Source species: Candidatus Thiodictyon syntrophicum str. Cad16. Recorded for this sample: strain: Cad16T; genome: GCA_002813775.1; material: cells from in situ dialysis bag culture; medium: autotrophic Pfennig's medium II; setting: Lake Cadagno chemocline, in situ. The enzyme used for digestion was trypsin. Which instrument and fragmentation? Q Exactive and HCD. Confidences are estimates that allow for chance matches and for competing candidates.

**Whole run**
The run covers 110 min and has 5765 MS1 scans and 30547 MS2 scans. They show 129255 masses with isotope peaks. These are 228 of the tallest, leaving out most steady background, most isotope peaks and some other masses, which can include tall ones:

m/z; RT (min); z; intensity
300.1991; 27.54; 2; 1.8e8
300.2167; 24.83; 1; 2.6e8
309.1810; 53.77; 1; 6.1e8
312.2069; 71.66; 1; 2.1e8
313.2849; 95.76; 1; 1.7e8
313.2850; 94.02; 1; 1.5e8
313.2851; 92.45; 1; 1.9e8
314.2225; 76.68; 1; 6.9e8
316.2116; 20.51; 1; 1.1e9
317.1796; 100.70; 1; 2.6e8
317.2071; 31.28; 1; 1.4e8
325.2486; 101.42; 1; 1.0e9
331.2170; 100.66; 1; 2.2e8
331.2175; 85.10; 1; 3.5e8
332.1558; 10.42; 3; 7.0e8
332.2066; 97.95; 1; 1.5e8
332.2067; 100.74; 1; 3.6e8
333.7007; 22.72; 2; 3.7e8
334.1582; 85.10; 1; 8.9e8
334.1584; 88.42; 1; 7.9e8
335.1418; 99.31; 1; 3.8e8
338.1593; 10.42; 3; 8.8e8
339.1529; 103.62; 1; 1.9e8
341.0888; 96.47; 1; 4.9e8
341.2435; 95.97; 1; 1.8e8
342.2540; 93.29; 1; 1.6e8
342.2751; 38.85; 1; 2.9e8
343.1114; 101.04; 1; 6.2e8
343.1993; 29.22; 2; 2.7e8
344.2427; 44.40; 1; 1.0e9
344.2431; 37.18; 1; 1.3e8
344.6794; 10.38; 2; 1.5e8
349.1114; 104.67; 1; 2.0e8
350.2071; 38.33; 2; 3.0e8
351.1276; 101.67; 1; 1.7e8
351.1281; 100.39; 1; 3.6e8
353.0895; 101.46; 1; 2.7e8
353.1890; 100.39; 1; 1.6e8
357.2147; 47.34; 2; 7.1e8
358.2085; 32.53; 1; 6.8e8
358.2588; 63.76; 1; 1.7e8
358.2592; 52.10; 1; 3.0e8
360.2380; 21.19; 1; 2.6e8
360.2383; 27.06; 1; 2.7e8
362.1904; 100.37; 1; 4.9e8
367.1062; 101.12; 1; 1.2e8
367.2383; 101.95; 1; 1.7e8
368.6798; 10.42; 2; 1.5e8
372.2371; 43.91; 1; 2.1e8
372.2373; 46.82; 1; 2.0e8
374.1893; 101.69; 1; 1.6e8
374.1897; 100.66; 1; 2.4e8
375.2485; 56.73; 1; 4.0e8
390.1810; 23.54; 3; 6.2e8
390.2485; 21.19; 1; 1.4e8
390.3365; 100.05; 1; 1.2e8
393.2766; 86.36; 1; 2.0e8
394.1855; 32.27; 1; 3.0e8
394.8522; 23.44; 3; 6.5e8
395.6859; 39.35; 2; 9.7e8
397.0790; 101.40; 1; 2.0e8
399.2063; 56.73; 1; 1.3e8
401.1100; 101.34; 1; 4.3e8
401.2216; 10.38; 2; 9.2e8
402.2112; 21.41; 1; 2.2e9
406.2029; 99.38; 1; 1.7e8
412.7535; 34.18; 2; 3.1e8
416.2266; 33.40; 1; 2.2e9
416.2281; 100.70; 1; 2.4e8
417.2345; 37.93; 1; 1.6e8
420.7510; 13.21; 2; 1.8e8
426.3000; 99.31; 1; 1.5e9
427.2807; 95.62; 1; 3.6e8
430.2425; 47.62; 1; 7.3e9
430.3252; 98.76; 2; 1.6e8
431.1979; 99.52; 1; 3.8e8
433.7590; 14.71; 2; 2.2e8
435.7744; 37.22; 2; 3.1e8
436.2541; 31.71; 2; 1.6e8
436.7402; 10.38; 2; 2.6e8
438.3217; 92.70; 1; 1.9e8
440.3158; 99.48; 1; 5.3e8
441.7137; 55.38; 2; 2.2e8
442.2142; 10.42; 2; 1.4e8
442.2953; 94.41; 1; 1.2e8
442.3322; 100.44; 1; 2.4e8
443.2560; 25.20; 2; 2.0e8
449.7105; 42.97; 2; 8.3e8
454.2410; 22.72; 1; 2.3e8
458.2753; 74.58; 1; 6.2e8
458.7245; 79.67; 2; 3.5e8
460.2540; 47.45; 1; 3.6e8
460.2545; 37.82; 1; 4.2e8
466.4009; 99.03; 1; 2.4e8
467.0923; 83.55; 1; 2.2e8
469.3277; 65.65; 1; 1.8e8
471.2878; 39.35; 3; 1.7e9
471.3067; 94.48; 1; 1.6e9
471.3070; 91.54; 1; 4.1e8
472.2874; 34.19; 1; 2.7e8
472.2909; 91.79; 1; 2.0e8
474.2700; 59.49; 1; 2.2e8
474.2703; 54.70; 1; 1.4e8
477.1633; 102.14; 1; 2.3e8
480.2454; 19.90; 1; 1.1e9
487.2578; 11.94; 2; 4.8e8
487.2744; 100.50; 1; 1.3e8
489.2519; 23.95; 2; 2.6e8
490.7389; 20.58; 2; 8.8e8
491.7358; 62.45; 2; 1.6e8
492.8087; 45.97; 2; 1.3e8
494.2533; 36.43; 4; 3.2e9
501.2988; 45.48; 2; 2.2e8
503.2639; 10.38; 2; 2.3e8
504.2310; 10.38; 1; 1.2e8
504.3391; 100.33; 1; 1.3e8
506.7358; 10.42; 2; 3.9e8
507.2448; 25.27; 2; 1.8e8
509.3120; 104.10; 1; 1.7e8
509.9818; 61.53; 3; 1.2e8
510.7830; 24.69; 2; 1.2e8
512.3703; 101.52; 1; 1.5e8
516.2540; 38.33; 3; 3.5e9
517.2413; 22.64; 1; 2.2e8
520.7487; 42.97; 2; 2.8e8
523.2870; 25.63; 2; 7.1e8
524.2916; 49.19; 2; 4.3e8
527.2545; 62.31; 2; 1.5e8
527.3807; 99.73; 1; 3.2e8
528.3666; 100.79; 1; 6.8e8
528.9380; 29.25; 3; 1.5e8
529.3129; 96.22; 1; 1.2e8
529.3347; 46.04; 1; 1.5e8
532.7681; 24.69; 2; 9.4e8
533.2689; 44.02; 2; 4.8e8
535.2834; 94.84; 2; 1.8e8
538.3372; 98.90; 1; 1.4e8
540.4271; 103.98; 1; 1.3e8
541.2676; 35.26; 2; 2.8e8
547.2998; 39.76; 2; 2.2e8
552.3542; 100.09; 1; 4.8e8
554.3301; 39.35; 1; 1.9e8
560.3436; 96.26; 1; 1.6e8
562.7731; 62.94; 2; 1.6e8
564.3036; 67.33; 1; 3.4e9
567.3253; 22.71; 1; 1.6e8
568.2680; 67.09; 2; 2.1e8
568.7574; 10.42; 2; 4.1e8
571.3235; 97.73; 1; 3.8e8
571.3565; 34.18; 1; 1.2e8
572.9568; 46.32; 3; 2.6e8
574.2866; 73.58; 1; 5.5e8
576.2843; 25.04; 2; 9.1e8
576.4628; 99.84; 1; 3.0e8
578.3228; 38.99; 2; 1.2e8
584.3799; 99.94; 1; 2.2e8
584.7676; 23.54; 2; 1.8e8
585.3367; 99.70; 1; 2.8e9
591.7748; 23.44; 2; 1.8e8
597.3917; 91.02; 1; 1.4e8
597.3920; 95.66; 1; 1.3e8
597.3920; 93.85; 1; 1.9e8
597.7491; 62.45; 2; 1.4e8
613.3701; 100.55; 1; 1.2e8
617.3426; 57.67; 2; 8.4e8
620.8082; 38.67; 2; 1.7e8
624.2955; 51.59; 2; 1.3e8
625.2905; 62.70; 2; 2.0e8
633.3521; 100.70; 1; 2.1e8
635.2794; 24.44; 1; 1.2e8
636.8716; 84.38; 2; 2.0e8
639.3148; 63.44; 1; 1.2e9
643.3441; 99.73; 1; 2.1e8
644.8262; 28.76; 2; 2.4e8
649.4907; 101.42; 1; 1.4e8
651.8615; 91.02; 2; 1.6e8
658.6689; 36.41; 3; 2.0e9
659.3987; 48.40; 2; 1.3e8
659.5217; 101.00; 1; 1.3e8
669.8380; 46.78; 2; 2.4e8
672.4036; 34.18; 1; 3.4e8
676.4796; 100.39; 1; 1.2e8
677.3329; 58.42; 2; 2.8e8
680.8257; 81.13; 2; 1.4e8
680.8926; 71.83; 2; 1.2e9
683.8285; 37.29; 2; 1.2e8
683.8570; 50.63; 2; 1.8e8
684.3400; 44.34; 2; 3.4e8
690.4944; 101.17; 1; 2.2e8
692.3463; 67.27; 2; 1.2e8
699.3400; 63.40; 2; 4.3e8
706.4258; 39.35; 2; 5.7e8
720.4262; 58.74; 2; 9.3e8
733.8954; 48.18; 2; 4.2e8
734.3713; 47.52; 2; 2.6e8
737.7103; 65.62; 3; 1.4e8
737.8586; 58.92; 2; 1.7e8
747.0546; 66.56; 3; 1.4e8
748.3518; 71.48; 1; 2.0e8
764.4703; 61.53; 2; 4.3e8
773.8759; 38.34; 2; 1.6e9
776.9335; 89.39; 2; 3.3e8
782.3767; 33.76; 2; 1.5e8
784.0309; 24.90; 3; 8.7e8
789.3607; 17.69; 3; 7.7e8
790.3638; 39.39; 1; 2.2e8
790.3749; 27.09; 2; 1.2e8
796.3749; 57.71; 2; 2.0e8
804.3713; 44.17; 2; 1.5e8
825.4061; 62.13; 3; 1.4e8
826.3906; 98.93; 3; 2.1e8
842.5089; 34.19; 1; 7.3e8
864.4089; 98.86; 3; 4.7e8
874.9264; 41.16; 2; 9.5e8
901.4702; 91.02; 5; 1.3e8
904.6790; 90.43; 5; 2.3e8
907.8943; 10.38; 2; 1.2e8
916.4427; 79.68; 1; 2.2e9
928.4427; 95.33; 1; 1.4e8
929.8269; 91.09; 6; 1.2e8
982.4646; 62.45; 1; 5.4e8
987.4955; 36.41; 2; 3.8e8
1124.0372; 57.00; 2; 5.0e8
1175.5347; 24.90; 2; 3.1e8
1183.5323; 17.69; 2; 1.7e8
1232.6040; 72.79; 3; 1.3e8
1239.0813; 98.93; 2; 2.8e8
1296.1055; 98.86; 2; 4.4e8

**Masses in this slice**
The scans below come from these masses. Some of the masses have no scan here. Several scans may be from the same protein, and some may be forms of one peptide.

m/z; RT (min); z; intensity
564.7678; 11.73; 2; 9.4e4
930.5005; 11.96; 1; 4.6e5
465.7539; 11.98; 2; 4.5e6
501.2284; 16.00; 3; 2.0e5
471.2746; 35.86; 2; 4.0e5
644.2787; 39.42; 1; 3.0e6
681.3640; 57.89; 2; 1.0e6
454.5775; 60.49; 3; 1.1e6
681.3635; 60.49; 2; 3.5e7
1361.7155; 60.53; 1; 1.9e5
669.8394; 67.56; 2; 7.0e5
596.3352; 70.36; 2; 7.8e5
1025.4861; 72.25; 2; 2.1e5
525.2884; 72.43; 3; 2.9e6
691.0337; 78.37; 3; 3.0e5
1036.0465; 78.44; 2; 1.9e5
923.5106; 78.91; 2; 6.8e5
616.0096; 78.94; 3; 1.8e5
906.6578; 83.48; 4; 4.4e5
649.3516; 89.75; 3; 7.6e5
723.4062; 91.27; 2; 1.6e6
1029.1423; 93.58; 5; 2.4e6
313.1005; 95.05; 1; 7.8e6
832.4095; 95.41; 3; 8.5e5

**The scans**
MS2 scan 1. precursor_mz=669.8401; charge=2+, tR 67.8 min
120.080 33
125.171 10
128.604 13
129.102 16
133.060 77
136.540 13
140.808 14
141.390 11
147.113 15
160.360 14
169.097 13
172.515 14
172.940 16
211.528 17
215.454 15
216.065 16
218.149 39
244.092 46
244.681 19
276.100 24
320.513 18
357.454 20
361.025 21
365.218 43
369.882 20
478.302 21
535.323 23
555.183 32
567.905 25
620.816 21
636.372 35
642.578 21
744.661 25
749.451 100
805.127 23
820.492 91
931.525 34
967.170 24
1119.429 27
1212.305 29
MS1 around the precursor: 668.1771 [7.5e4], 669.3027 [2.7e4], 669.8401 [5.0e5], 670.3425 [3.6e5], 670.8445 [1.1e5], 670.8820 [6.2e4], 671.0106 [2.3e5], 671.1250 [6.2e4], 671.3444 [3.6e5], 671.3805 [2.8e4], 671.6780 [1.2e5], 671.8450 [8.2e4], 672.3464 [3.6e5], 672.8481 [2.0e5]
Match: DQM(+15.99)QALTGLFAK (confidence 99%)
From: Formate dehydrogenase (THSYN_16385, A0A2K8U9V8, Candidatus Thiodictyon)
Assigned peaks:
- 147.113: y1
- 218.149: y2
- 365.218: y3
- 478.302: y4
- 535.323: y5
- 636.372: y6
- 749.451: y7
- 820.492: y8
- 244.092: b2
- 129.102: y1-H2O
- 931.525: y9-NH3
- 276.100: internal QM(+15.99)
- 120.080: imm. F

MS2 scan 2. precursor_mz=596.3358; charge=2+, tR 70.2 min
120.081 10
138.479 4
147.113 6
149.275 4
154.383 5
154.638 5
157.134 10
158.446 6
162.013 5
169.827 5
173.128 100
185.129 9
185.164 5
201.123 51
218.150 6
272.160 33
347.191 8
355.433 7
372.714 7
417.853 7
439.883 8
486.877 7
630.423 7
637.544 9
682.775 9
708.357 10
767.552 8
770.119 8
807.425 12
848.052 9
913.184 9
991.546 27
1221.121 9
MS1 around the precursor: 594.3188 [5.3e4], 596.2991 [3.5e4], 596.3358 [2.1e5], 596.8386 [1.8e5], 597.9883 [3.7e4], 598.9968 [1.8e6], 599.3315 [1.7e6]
Match: TVAIVDFVEAK (confidence 99%)
From: OmpA-like domain-containing protein (THSYN_20660, A0A2K8UCG2, Candidatus Thiodictyon)
Assigned peaks:
- 147.113: y1
- 218.150: y2
- 347.191: y3
- 708.357: y6
- 807.425: y7
- 991.546: y9
- 201.123: b2
- 272.160: b3
- 173.128: a2
- 157.134: internal AI-CO
- 185.129: internal AI
- 120.081: imm. F

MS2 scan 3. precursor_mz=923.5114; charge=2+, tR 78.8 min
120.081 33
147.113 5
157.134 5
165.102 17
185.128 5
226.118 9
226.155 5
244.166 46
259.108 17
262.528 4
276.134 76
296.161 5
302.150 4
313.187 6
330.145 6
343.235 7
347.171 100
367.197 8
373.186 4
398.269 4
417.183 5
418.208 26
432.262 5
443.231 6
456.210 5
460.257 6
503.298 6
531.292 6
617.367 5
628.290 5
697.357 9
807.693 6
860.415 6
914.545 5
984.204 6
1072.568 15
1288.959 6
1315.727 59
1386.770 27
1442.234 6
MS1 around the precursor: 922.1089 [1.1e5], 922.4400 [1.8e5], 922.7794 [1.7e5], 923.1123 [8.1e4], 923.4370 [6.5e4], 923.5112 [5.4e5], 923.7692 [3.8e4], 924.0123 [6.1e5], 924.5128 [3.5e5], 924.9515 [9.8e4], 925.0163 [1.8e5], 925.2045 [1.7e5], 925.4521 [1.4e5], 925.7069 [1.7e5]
Match: FQAIAPQTEAGLYLVPK (confidence 90%)
From: Aspartyl/glutamyl-tRNA(Asn/Gln) amidotransferase subunit C (gatC, A0A2K8UDB8, Candidatus Thiodictyon)
Assigned peaks:
- 147.113: y1
- 244.166: y2
- 343.235: y3
- 1315.727: y12
- 1386.770: y13
- 276.134: b2
- 347.171: b3
- 460.257: b4
- 531.292: b5
- 226.155: y2-H2O
- 259.108: b2-NH3
- 330.145: b3-NH3
- 443.231: b4-NH3
- 432.262: a4
- 503.298: a5
- 157.134: internal AI-CO
- 185.128: internal AI
- 226.118: internal PQ
- 313.187: internal QAI
- 456.210: internal PQTE
- 120.081: imm. F

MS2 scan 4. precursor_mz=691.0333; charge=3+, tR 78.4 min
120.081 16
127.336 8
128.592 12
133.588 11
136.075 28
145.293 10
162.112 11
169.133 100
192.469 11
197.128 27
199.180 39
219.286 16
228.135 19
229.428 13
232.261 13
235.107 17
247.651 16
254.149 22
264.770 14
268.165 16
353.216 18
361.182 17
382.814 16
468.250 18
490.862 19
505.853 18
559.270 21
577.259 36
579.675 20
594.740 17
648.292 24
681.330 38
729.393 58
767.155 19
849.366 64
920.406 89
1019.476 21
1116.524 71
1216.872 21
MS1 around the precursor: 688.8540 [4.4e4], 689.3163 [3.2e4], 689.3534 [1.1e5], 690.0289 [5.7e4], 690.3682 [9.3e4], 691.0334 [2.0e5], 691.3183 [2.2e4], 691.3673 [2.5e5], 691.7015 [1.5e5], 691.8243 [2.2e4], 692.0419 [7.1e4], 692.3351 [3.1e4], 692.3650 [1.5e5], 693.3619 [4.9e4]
Match: LLPVGVSFAAPVASNASEEGR (confidence 90%)
From: OmpA-like domain-containing protein (THSYN_20660, A0A2K8UCG2, Candidatus Thiodictyon)
Assigned peaks:
- 361.182: y3
- 577.259: y5
- 648.292: y6
- 849.366: y8
- 920.406: y9
- 1019.476: y10
- 1116.524: y11
- 199.180: a2
- 254.149: internal PVG
- 268.165: internal APV
- 353.216: internal PVGV
- 120.081: imm. F

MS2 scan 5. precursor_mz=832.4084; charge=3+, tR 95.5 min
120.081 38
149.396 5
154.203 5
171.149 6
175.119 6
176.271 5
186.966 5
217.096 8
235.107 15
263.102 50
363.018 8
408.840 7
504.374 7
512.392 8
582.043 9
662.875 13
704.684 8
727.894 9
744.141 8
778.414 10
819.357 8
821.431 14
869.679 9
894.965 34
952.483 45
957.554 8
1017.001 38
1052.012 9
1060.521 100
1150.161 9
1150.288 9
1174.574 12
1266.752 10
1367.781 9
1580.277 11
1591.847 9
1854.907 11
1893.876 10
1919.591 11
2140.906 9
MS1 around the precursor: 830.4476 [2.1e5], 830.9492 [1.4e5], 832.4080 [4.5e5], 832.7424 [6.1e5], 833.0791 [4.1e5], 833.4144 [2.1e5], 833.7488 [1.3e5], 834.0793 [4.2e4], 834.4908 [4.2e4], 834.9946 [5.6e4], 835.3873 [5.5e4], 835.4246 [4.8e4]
Match: FDLSEDFSTETALVFGELYRR (confidence 90%)
From: Chemical-damaging agent resistance protein C (THSYN_05180, A0A2K8UGK8, Candidatus Thiodictyon)
Assigned peaks:
- 175.119: y1
- 662.875: y11++
- 821.431: y14++
- 894.965: y15++
- 952.483: y16++
- 1017.001: y17++
- 1060.521: y18++
- 1174.574: y20++
- 263.102: b2
- 1052.012: y18-NH3++
- 235.107: a2
- 120.081: imm. F

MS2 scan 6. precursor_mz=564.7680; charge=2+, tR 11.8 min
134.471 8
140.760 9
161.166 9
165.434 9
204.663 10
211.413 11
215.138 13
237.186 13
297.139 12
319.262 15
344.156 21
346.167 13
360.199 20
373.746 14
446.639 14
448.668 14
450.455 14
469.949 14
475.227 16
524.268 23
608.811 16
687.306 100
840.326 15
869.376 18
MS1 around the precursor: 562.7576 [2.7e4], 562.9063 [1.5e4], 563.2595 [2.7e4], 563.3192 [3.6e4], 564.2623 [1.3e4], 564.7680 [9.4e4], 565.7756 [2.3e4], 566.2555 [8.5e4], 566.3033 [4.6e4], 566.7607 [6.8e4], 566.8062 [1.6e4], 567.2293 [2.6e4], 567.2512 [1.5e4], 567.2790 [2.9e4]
Match: IEQAPDDQGR (confidence 90%)
From: Probable GTP-binding protein EngB (engB, A0A2K8U2U4, Candidatus Thiodictyon)
Assigned peaks:
- 360.199: y3
- 475.227: y4
- 687.306: y6
- 344.156: y6++
- 869.376: y8-NH3
- 215.138: a2

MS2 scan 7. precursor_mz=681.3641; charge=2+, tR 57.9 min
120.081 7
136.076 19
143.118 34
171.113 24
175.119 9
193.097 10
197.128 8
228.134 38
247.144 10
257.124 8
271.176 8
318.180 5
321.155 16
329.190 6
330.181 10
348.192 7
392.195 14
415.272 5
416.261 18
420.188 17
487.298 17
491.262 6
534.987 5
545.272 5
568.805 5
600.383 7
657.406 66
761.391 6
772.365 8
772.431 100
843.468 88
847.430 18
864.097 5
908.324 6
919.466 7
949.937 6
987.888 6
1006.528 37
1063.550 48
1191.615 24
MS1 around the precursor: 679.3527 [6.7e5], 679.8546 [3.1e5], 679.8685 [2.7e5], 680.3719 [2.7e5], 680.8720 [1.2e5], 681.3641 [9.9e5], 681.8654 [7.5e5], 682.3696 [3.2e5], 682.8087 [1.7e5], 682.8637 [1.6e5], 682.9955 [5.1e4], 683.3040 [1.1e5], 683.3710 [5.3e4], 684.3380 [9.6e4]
Match: AVGAGYADGLAGLAR (confidence 99%)
From: Chemical-damaging agent resistance protein C (THSYN_05180, A0A2K8UGK8, Candidatus Thiodictyon)
Assigned peaks:
- 175.119: y1
- 416.261: y4
- 487.298: y5
- 600.383: y6
- 657.406: y7
- 772.431: y8
- 843.468: y9
- 1006.528: y10
- 1063.550: y11
- 1191.615: y13
- 171.113: b2
- 228.134: b3
- 143.118: a2
- 136.076: imm. Y

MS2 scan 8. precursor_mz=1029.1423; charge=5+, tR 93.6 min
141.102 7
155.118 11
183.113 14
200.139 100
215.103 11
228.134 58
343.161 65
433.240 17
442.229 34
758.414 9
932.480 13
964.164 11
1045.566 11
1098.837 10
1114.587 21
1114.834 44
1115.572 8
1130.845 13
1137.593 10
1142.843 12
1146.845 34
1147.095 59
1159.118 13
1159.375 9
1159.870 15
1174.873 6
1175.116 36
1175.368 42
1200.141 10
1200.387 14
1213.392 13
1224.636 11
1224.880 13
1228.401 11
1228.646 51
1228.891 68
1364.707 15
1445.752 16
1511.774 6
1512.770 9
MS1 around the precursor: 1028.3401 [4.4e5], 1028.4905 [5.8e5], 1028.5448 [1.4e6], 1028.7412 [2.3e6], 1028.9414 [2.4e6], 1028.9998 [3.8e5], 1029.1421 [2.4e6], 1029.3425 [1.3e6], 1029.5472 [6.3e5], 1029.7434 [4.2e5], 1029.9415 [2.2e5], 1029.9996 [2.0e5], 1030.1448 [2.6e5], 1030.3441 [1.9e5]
Match: no reliable match

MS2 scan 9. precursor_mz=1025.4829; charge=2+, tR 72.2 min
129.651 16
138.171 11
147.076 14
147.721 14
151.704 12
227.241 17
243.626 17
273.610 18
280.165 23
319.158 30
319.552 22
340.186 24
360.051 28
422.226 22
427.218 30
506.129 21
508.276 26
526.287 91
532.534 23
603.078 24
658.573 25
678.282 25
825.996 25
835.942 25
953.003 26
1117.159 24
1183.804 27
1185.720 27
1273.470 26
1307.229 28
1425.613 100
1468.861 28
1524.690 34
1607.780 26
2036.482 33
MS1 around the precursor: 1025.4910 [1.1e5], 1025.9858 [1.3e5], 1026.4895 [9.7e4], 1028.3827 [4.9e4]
Match: SPLEVVSNYQDEVEAADGK (confidence 60%); alternatively anything else (confidence 40%)
From: OmpA-like domain-containing protein (THSYN_20660, A0A2K8UCG2, Candidatus Thiodictyon), if the peptide is right
Assigned peaks:
- 319.158: y3
- 1425.613: y13
- 1524.690: y14
- 427.218: b4
- 526.287: b5
- 280.165: b3-H2O
- 508.276: b5-H2O
- 340.186: internal PLE

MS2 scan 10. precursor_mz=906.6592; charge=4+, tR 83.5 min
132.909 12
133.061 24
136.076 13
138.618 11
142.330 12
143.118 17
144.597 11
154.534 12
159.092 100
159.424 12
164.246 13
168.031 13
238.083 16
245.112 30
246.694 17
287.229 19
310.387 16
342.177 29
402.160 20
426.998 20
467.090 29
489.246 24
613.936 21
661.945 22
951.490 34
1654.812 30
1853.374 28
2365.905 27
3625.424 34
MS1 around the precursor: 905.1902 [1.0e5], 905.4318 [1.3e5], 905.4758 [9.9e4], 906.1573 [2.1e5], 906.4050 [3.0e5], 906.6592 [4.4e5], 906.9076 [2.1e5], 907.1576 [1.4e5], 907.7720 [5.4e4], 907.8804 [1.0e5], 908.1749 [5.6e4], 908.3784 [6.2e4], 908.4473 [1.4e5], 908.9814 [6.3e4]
Match: no reliable match

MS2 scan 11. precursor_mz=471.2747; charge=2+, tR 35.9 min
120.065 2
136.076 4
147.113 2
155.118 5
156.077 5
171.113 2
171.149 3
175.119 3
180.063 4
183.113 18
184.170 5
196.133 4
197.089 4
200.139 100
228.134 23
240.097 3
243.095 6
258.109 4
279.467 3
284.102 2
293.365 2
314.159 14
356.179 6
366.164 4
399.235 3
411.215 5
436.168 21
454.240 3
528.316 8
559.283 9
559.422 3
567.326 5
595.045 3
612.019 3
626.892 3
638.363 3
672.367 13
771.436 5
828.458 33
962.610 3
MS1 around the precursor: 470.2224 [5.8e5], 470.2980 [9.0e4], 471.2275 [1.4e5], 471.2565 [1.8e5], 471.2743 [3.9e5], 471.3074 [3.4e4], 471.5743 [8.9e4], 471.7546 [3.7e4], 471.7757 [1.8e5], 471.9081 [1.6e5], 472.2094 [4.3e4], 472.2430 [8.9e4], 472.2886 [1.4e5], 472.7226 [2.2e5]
Match: LGVIRPDAT (confidence 90%)
From: Probable GTP-binding protein EngB (engB, A0A2K8U2U4, Candidatus Thiodictyon)
Assigned peaks:
- 120.065: y1
- 559.283: y5
- 672.367: y6
- 771.436: y7
- 828.458: y8
- 171.113: b2

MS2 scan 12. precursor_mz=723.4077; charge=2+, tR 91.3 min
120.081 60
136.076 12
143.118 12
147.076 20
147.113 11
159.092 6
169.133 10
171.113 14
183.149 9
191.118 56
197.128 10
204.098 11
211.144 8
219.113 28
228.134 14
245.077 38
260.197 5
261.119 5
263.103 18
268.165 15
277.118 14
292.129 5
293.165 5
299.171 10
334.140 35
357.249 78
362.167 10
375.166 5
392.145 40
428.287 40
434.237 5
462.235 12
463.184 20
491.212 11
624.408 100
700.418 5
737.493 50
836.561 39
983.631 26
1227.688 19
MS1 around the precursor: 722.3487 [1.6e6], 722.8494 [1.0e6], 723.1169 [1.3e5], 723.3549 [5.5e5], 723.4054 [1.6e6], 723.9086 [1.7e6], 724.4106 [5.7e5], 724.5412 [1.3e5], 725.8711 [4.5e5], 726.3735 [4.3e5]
Match: AFDEFVLPVAPLK (confidence 99%)
From: OmpA-like domain-containing protein (THSYN_20660, A0A2K8UCG2, Candidatus Thiodictyon)
Assigned peaks:
- 147.113: y1
- 260.197: y2
- 357.249: y3
- 428.287: y4
- 624.408: y6
- 737.493: y7
- 836.561: y8
- 983.631: y9
- 1227.688: y11
- 219.113: b2
- 334.140: b3
- 463.184: b4
- 191.118: a2
- 143.118: internal VA-CO
- 169.133: internal PV-CO
- 171.113: internal VA
- 183.149: internal LP-CO
- 197.128: internal PV
- 211.144: internal LP
- 245.077: internal DE
- 263.103: internal FD
- 268.165: internal PVA
- 277.118: internal EF
- 392.145: internal FDE
- 491.212: internal DEFV
- 120.081: imm. F

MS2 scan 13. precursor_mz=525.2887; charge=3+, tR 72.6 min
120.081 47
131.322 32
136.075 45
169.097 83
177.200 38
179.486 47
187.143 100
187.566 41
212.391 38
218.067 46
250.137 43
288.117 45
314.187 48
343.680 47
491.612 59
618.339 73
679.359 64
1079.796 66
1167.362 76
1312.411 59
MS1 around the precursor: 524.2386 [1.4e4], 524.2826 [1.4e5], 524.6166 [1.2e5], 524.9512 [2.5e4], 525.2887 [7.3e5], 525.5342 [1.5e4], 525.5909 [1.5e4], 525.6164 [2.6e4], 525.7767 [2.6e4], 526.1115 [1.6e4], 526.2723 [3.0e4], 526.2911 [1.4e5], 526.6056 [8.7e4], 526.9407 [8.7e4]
Match: no reliable match

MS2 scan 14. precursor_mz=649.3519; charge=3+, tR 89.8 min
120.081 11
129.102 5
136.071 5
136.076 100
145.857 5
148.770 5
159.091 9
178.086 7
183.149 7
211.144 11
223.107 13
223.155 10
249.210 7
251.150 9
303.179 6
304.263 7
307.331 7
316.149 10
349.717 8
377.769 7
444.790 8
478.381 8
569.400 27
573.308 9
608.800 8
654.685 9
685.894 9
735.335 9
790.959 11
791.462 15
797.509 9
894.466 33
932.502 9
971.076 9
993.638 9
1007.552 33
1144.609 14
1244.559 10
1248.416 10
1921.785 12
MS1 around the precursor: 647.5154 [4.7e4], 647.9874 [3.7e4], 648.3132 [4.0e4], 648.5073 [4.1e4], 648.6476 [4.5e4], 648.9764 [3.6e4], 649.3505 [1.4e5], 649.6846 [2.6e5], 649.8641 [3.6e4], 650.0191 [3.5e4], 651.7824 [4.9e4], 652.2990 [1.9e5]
Match: YSDPILIHIYSEVLQR (confidence 90%)
From: Formate dehydrogenase (THSYN_16385, A0A2K8U9V8, Candidatus Thiodictyon)
Assigned peaks:
- 303.179: y2
- 894.466: y7
- 1007.552: y8
- 1144.609: y9
- 685.894: y11++
- 790.959: y13++
- 223.107: a2
- 183.149: internal PI-CO
- 211.144: internal PI
- 223.155: internal IH-CO
- 251.150: internal IH
- 316.149: internal SEV
- 136.076: imm. Y
- 791.462: y13++ 13C

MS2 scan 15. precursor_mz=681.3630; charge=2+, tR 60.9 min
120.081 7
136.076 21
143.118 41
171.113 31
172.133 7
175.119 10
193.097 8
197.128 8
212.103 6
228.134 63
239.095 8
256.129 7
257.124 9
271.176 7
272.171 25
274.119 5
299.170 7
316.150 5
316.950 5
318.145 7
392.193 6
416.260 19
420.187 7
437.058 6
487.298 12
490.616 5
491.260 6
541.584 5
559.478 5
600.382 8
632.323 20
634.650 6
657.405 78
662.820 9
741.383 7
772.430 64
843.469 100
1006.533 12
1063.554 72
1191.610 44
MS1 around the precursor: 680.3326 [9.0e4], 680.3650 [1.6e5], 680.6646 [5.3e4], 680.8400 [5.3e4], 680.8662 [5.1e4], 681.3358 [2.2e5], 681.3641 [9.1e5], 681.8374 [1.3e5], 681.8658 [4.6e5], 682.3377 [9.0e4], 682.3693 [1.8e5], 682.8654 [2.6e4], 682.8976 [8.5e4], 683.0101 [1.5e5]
Same precursor as scan 7, but 3 min later. The peaks in common include scan 7's y5, y6, y7, y8, y9, y10, y11 and y13.
Match: AVGAGYADGLAGLAR (confidence 99%)
From: Chemical-damaging agent resistance protein C (THSYN_05180, A0A2K8UGK8, Candidatus Thiodictyon)
Assigned peaks:
- 175.119: y1
- 416.260: y4
- 487.298: y5
- 600.382: y6
- 657.405: y7
- 772.430: y8
- 843.469: y9
- 1006.533: y10
- 1063.554: y11
- 1191.610: y13
- 171.113: b2
- 228.134: b3
- 299.170: b4
- 143.118: a2
- 271.176: a4
- 136.076: imm. Y

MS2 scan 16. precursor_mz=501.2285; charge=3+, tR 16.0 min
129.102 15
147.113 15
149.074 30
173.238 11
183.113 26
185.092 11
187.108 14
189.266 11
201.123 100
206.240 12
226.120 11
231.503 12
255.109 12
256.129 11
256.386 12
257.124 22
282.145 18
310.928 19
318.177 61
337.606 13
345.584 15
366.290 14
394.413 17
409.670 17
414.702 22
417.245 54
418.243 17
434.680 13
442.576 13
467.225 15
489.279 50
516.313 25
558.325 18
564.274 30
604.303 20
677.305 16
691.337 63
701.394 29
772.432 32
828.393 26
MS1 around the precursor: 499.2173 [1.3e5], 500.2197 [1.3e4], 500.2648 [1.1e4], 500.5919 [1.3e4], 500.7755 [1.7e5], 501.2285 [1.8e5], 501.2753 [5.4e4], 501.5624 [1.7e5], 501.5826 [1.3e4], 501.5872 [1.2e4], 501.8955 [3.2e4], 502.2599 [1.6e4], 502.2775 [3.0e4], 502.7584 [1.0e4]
Match: MQDPTTHSDASVGR (confidence 90%)
From: Formate dehydrogenase (THSYN_16385, A0A2K8U9V8, Candidatus Thiodictyon)
Assigned peaks:
- 418.243: y4
- 489.279: y5
- 604.303: y6
- 691.337: y7
- 828.393: y8
- 414.702: y8++
- 564.274: y11++
- 677.305: y13-NH3++
Likely co-fragmented peptide: EVAGQVVGNK/2 at m/z 500.77, with y1 147.113, y3 318.177, y4 417.245, y5 516.313, y7 701.394, y8 772.432

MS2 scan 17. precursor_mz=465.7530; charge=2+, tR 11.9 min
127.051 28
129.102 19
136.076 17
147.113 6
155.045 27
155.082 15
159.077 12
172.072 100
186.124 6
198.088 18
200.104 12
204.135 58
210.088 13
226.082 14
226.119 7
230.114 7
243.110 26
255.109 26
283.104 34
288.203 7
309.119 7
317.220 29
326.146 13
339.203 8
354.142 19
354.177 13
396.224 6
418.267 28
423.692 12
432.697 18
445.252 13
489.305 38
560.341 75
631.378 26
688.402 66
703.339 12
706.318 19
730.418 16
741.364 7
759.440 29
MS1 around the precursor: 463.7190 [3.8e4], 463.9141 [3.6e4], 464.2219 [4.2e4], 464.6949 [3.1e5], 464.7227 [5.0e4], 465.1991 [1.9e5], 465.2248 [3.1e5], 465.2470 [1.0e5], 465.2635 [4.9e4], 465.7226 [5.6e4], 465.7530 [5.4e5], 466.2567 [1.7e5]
Match: GNAGAAATIGK (confidence 99%)
From: Large ribosomal subunit protein uL18 (rplR, A0A2K8UDR5, Candidatus Thiodictyon)
Assigned peaks:
- 147.113: y1
- 204.135: y2
- 317.220: y3
- 418.267: y4
- 489.305: y5
- 560.341: y6
- 631.378: y7
- 688.402: y8
- 759.440: y9
- 172.072: b2
- 243.110: b3
- 129.102: y1-H2O
- 186.124: y2-H2O
- 155.045: b2-NH3
- 226.082: b3-NH3
- 283.104: b4-NH3
- 354.142: b5-NH3
- 200.104: internal AGA

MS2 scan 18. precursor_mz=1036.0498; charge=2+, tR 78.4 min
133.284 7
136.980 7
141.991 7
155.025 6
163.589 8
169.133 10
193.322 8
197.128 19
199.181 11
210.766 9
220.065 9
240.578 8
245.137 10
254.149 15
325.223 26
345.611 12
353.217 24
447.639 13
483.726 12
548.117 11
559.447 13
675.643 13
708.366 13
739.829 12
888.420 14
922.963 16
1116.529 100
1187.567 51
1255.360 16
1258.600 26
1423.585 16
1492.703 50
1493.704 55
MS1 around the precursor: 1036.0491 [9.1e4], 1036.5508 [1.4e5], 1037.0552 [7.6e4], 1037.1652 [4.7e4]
Match: LLPVGVSFAAPVASNASEEGR (confidence 90%)
From: OmpA-like domain-containing protein (THSYN_20660, A0A2K8UCG2, Candidatus Thiodictyon)
Assigned peaks:
- 1116.529: y11
- 1187.567: y12
- 1258.600: y13
- 1492.703: y15
- 922.963: y19++
- 199.181: a2
- 169.133: internal PV-CO
- 197.128: internal PV
- 254.149: internal PVG
- 353.217: internal PVGV
- 1493.704: y15 13C

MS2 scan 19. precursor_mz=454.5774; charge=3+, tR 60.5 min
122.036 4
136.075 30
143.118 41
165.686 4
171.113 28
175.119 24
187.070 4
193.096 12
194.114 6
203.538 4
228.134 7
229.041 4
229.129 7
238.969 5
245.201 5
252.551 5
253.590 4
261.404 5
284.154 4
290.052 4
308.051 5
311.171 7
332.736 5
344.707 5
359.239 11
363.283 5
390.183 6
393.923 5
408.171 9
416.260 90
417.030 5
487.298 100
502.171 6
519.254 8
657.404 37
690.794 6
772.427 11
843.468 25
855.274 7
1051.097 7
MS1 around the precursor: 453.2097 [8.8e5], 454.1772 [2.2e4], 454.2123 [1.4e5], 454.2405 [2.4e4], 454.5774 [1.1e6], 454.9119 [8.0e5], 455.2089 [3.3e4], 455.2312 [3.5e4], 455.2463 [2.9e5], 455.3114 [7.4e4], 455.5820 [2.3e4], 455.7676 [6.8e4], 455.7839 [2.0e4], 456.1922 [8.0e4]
Same neutral mass as scan 15, at another charge and at about the same time. Shared peaks include that scan's b2, b3, y1, y4, y5, y7, y8 and y9.
Match: AVGAGYADGLAGLAR (confidence 99%)
From: Chemical-damaging agent resistance protein C (THSYN_05180, A0A2K8UGK8, Candidatus Thiodictyon)
Assigned peaks:
- 175.119: y1
- 359.239: y3
- 416.260: y4
- 487.298: y5
- 657.404: y7
- 772.427: y8
- 843.468: y9
- 171.113: b2
- 228.134: b3
- 519.254: b6
- 229.129: y2-NH3
- 143.118: a2
- 187.070: internal AD
- 136.075: imm. Y

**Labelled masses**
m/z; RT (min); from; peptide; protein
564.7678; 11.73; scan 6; IEQAPDDQGR; engB
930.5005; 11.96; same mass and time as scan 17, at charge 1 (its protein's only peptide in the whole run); GNAGAAATIGK; rplR (rests on one peptide)
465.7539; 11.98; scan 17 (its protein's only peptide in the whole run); GNAGAAATIGK; rplR (rests on one peptide)
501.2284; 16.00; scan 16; MQDPTTHSDASVGR; Formate dehydrogenase (A0A2K8U9V8)
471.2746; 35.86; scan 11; LGVIRPDAT; engB
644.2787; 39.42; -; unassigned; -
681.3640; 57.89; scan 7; AVGAGYADGLAGLAR; Chemical-damaging agent resistance protein C (A0A2K8UGK8)
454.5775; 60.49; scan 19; AVGAGYADGLAGLAR; Chemical-damaging agent resistance protein C (A0A2K8UGK8)
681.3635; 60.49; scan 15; AVGAGYADGLAGLAR; Chemical-damaging agent resistance protein C (A0A2K8UGK8)
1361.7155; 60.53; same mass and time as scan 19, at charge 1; AVGAGYADGLAGLAR; Chemical-damaging agent resistance protein C (A0A2K8UGK8)
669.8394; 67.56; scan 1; DQM(+15.99)QALTGLFAK; Formate dehydrogenase (A0A2K8U9V8)
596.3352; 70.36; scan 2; TVAIVDFVEAK; OmpA-like domain-containing protein (A0A2K8UCG2)
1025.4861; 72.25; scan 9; SPLEVVSNYQDEVEAADGK (uncertain); OmpA-like domain-containing protein (A0A2K8UCG2), if the peptide is right
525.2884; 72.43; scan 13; unassigned; -
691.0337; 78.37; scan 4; LLPVGVSFAAPVASNASEEGR; OmpA-like domain-containing protein (A0A2K8UCG2)
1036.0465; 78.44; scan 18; LLPVGVSFAAPVASNASEEGR; OmpA-like domain-containing protein (A0A2K8UCG2)
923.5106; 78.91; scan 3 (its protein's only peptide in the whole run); FQAIAPQTEAGLYLVPK; gatC (rests on one peptide)
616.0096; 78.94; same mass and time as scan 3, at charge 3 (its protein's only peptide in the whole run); FQAIAPQTEAGLYLVPK; gatC (rests on one peptide)
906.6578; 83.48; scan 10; unassigned; -
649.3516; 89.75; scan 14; YSDPILIHIYSEVLQR; Formate dehydrogenase (A0A2K8U9V8)
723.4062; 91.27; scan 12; AFDEFVLPVAPLK; OmpA-like domain-containing protein (A0A2K8UCG2)
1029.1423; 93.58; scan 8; unassigned; -
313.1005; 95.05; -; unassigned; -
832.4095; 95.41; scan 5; FDLSEDFSTETALVFGELYRR; Chemical-damaging agent resistance protein C (A0A2K8UGK8)

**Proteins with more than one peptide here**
- Scans 1, 14 and 16: 3 peptides of Formate dehydrogenase (THSYN_16385, A0A2K8U9V8, Candidatus Thiodictyon). These scans cover residues 1-14, 124-135 and 723-738 of its 966 residues.
- Scans 2, 4, 12 and 18: 3 peptides of OmpA-like domain-containing protein (THSYN_20660, A0A2K8UCG2, Candidatus Thiodictyon). These scans cover residues 53-65, 211-221 and 323-343 of its 354 residues. Scan 9 may belong here too.
- Scans 5, 7, 15 and 19: 2 peptides of Chemical-damaging agent resistance protein C (THSYN_05180, A0A2K8UGK8, Candidatus Thiodictyon). These scans cover residues 143-163 and 171-185 of its 189 residues.
- Scans 6 and 11: 2 peptides of Probable GTP-binding protein EngB (engB, A0A2K8U2U4, Candidatus Thiodictyon). These scans cover residues 17-26 and 204-212 of its 212 residues.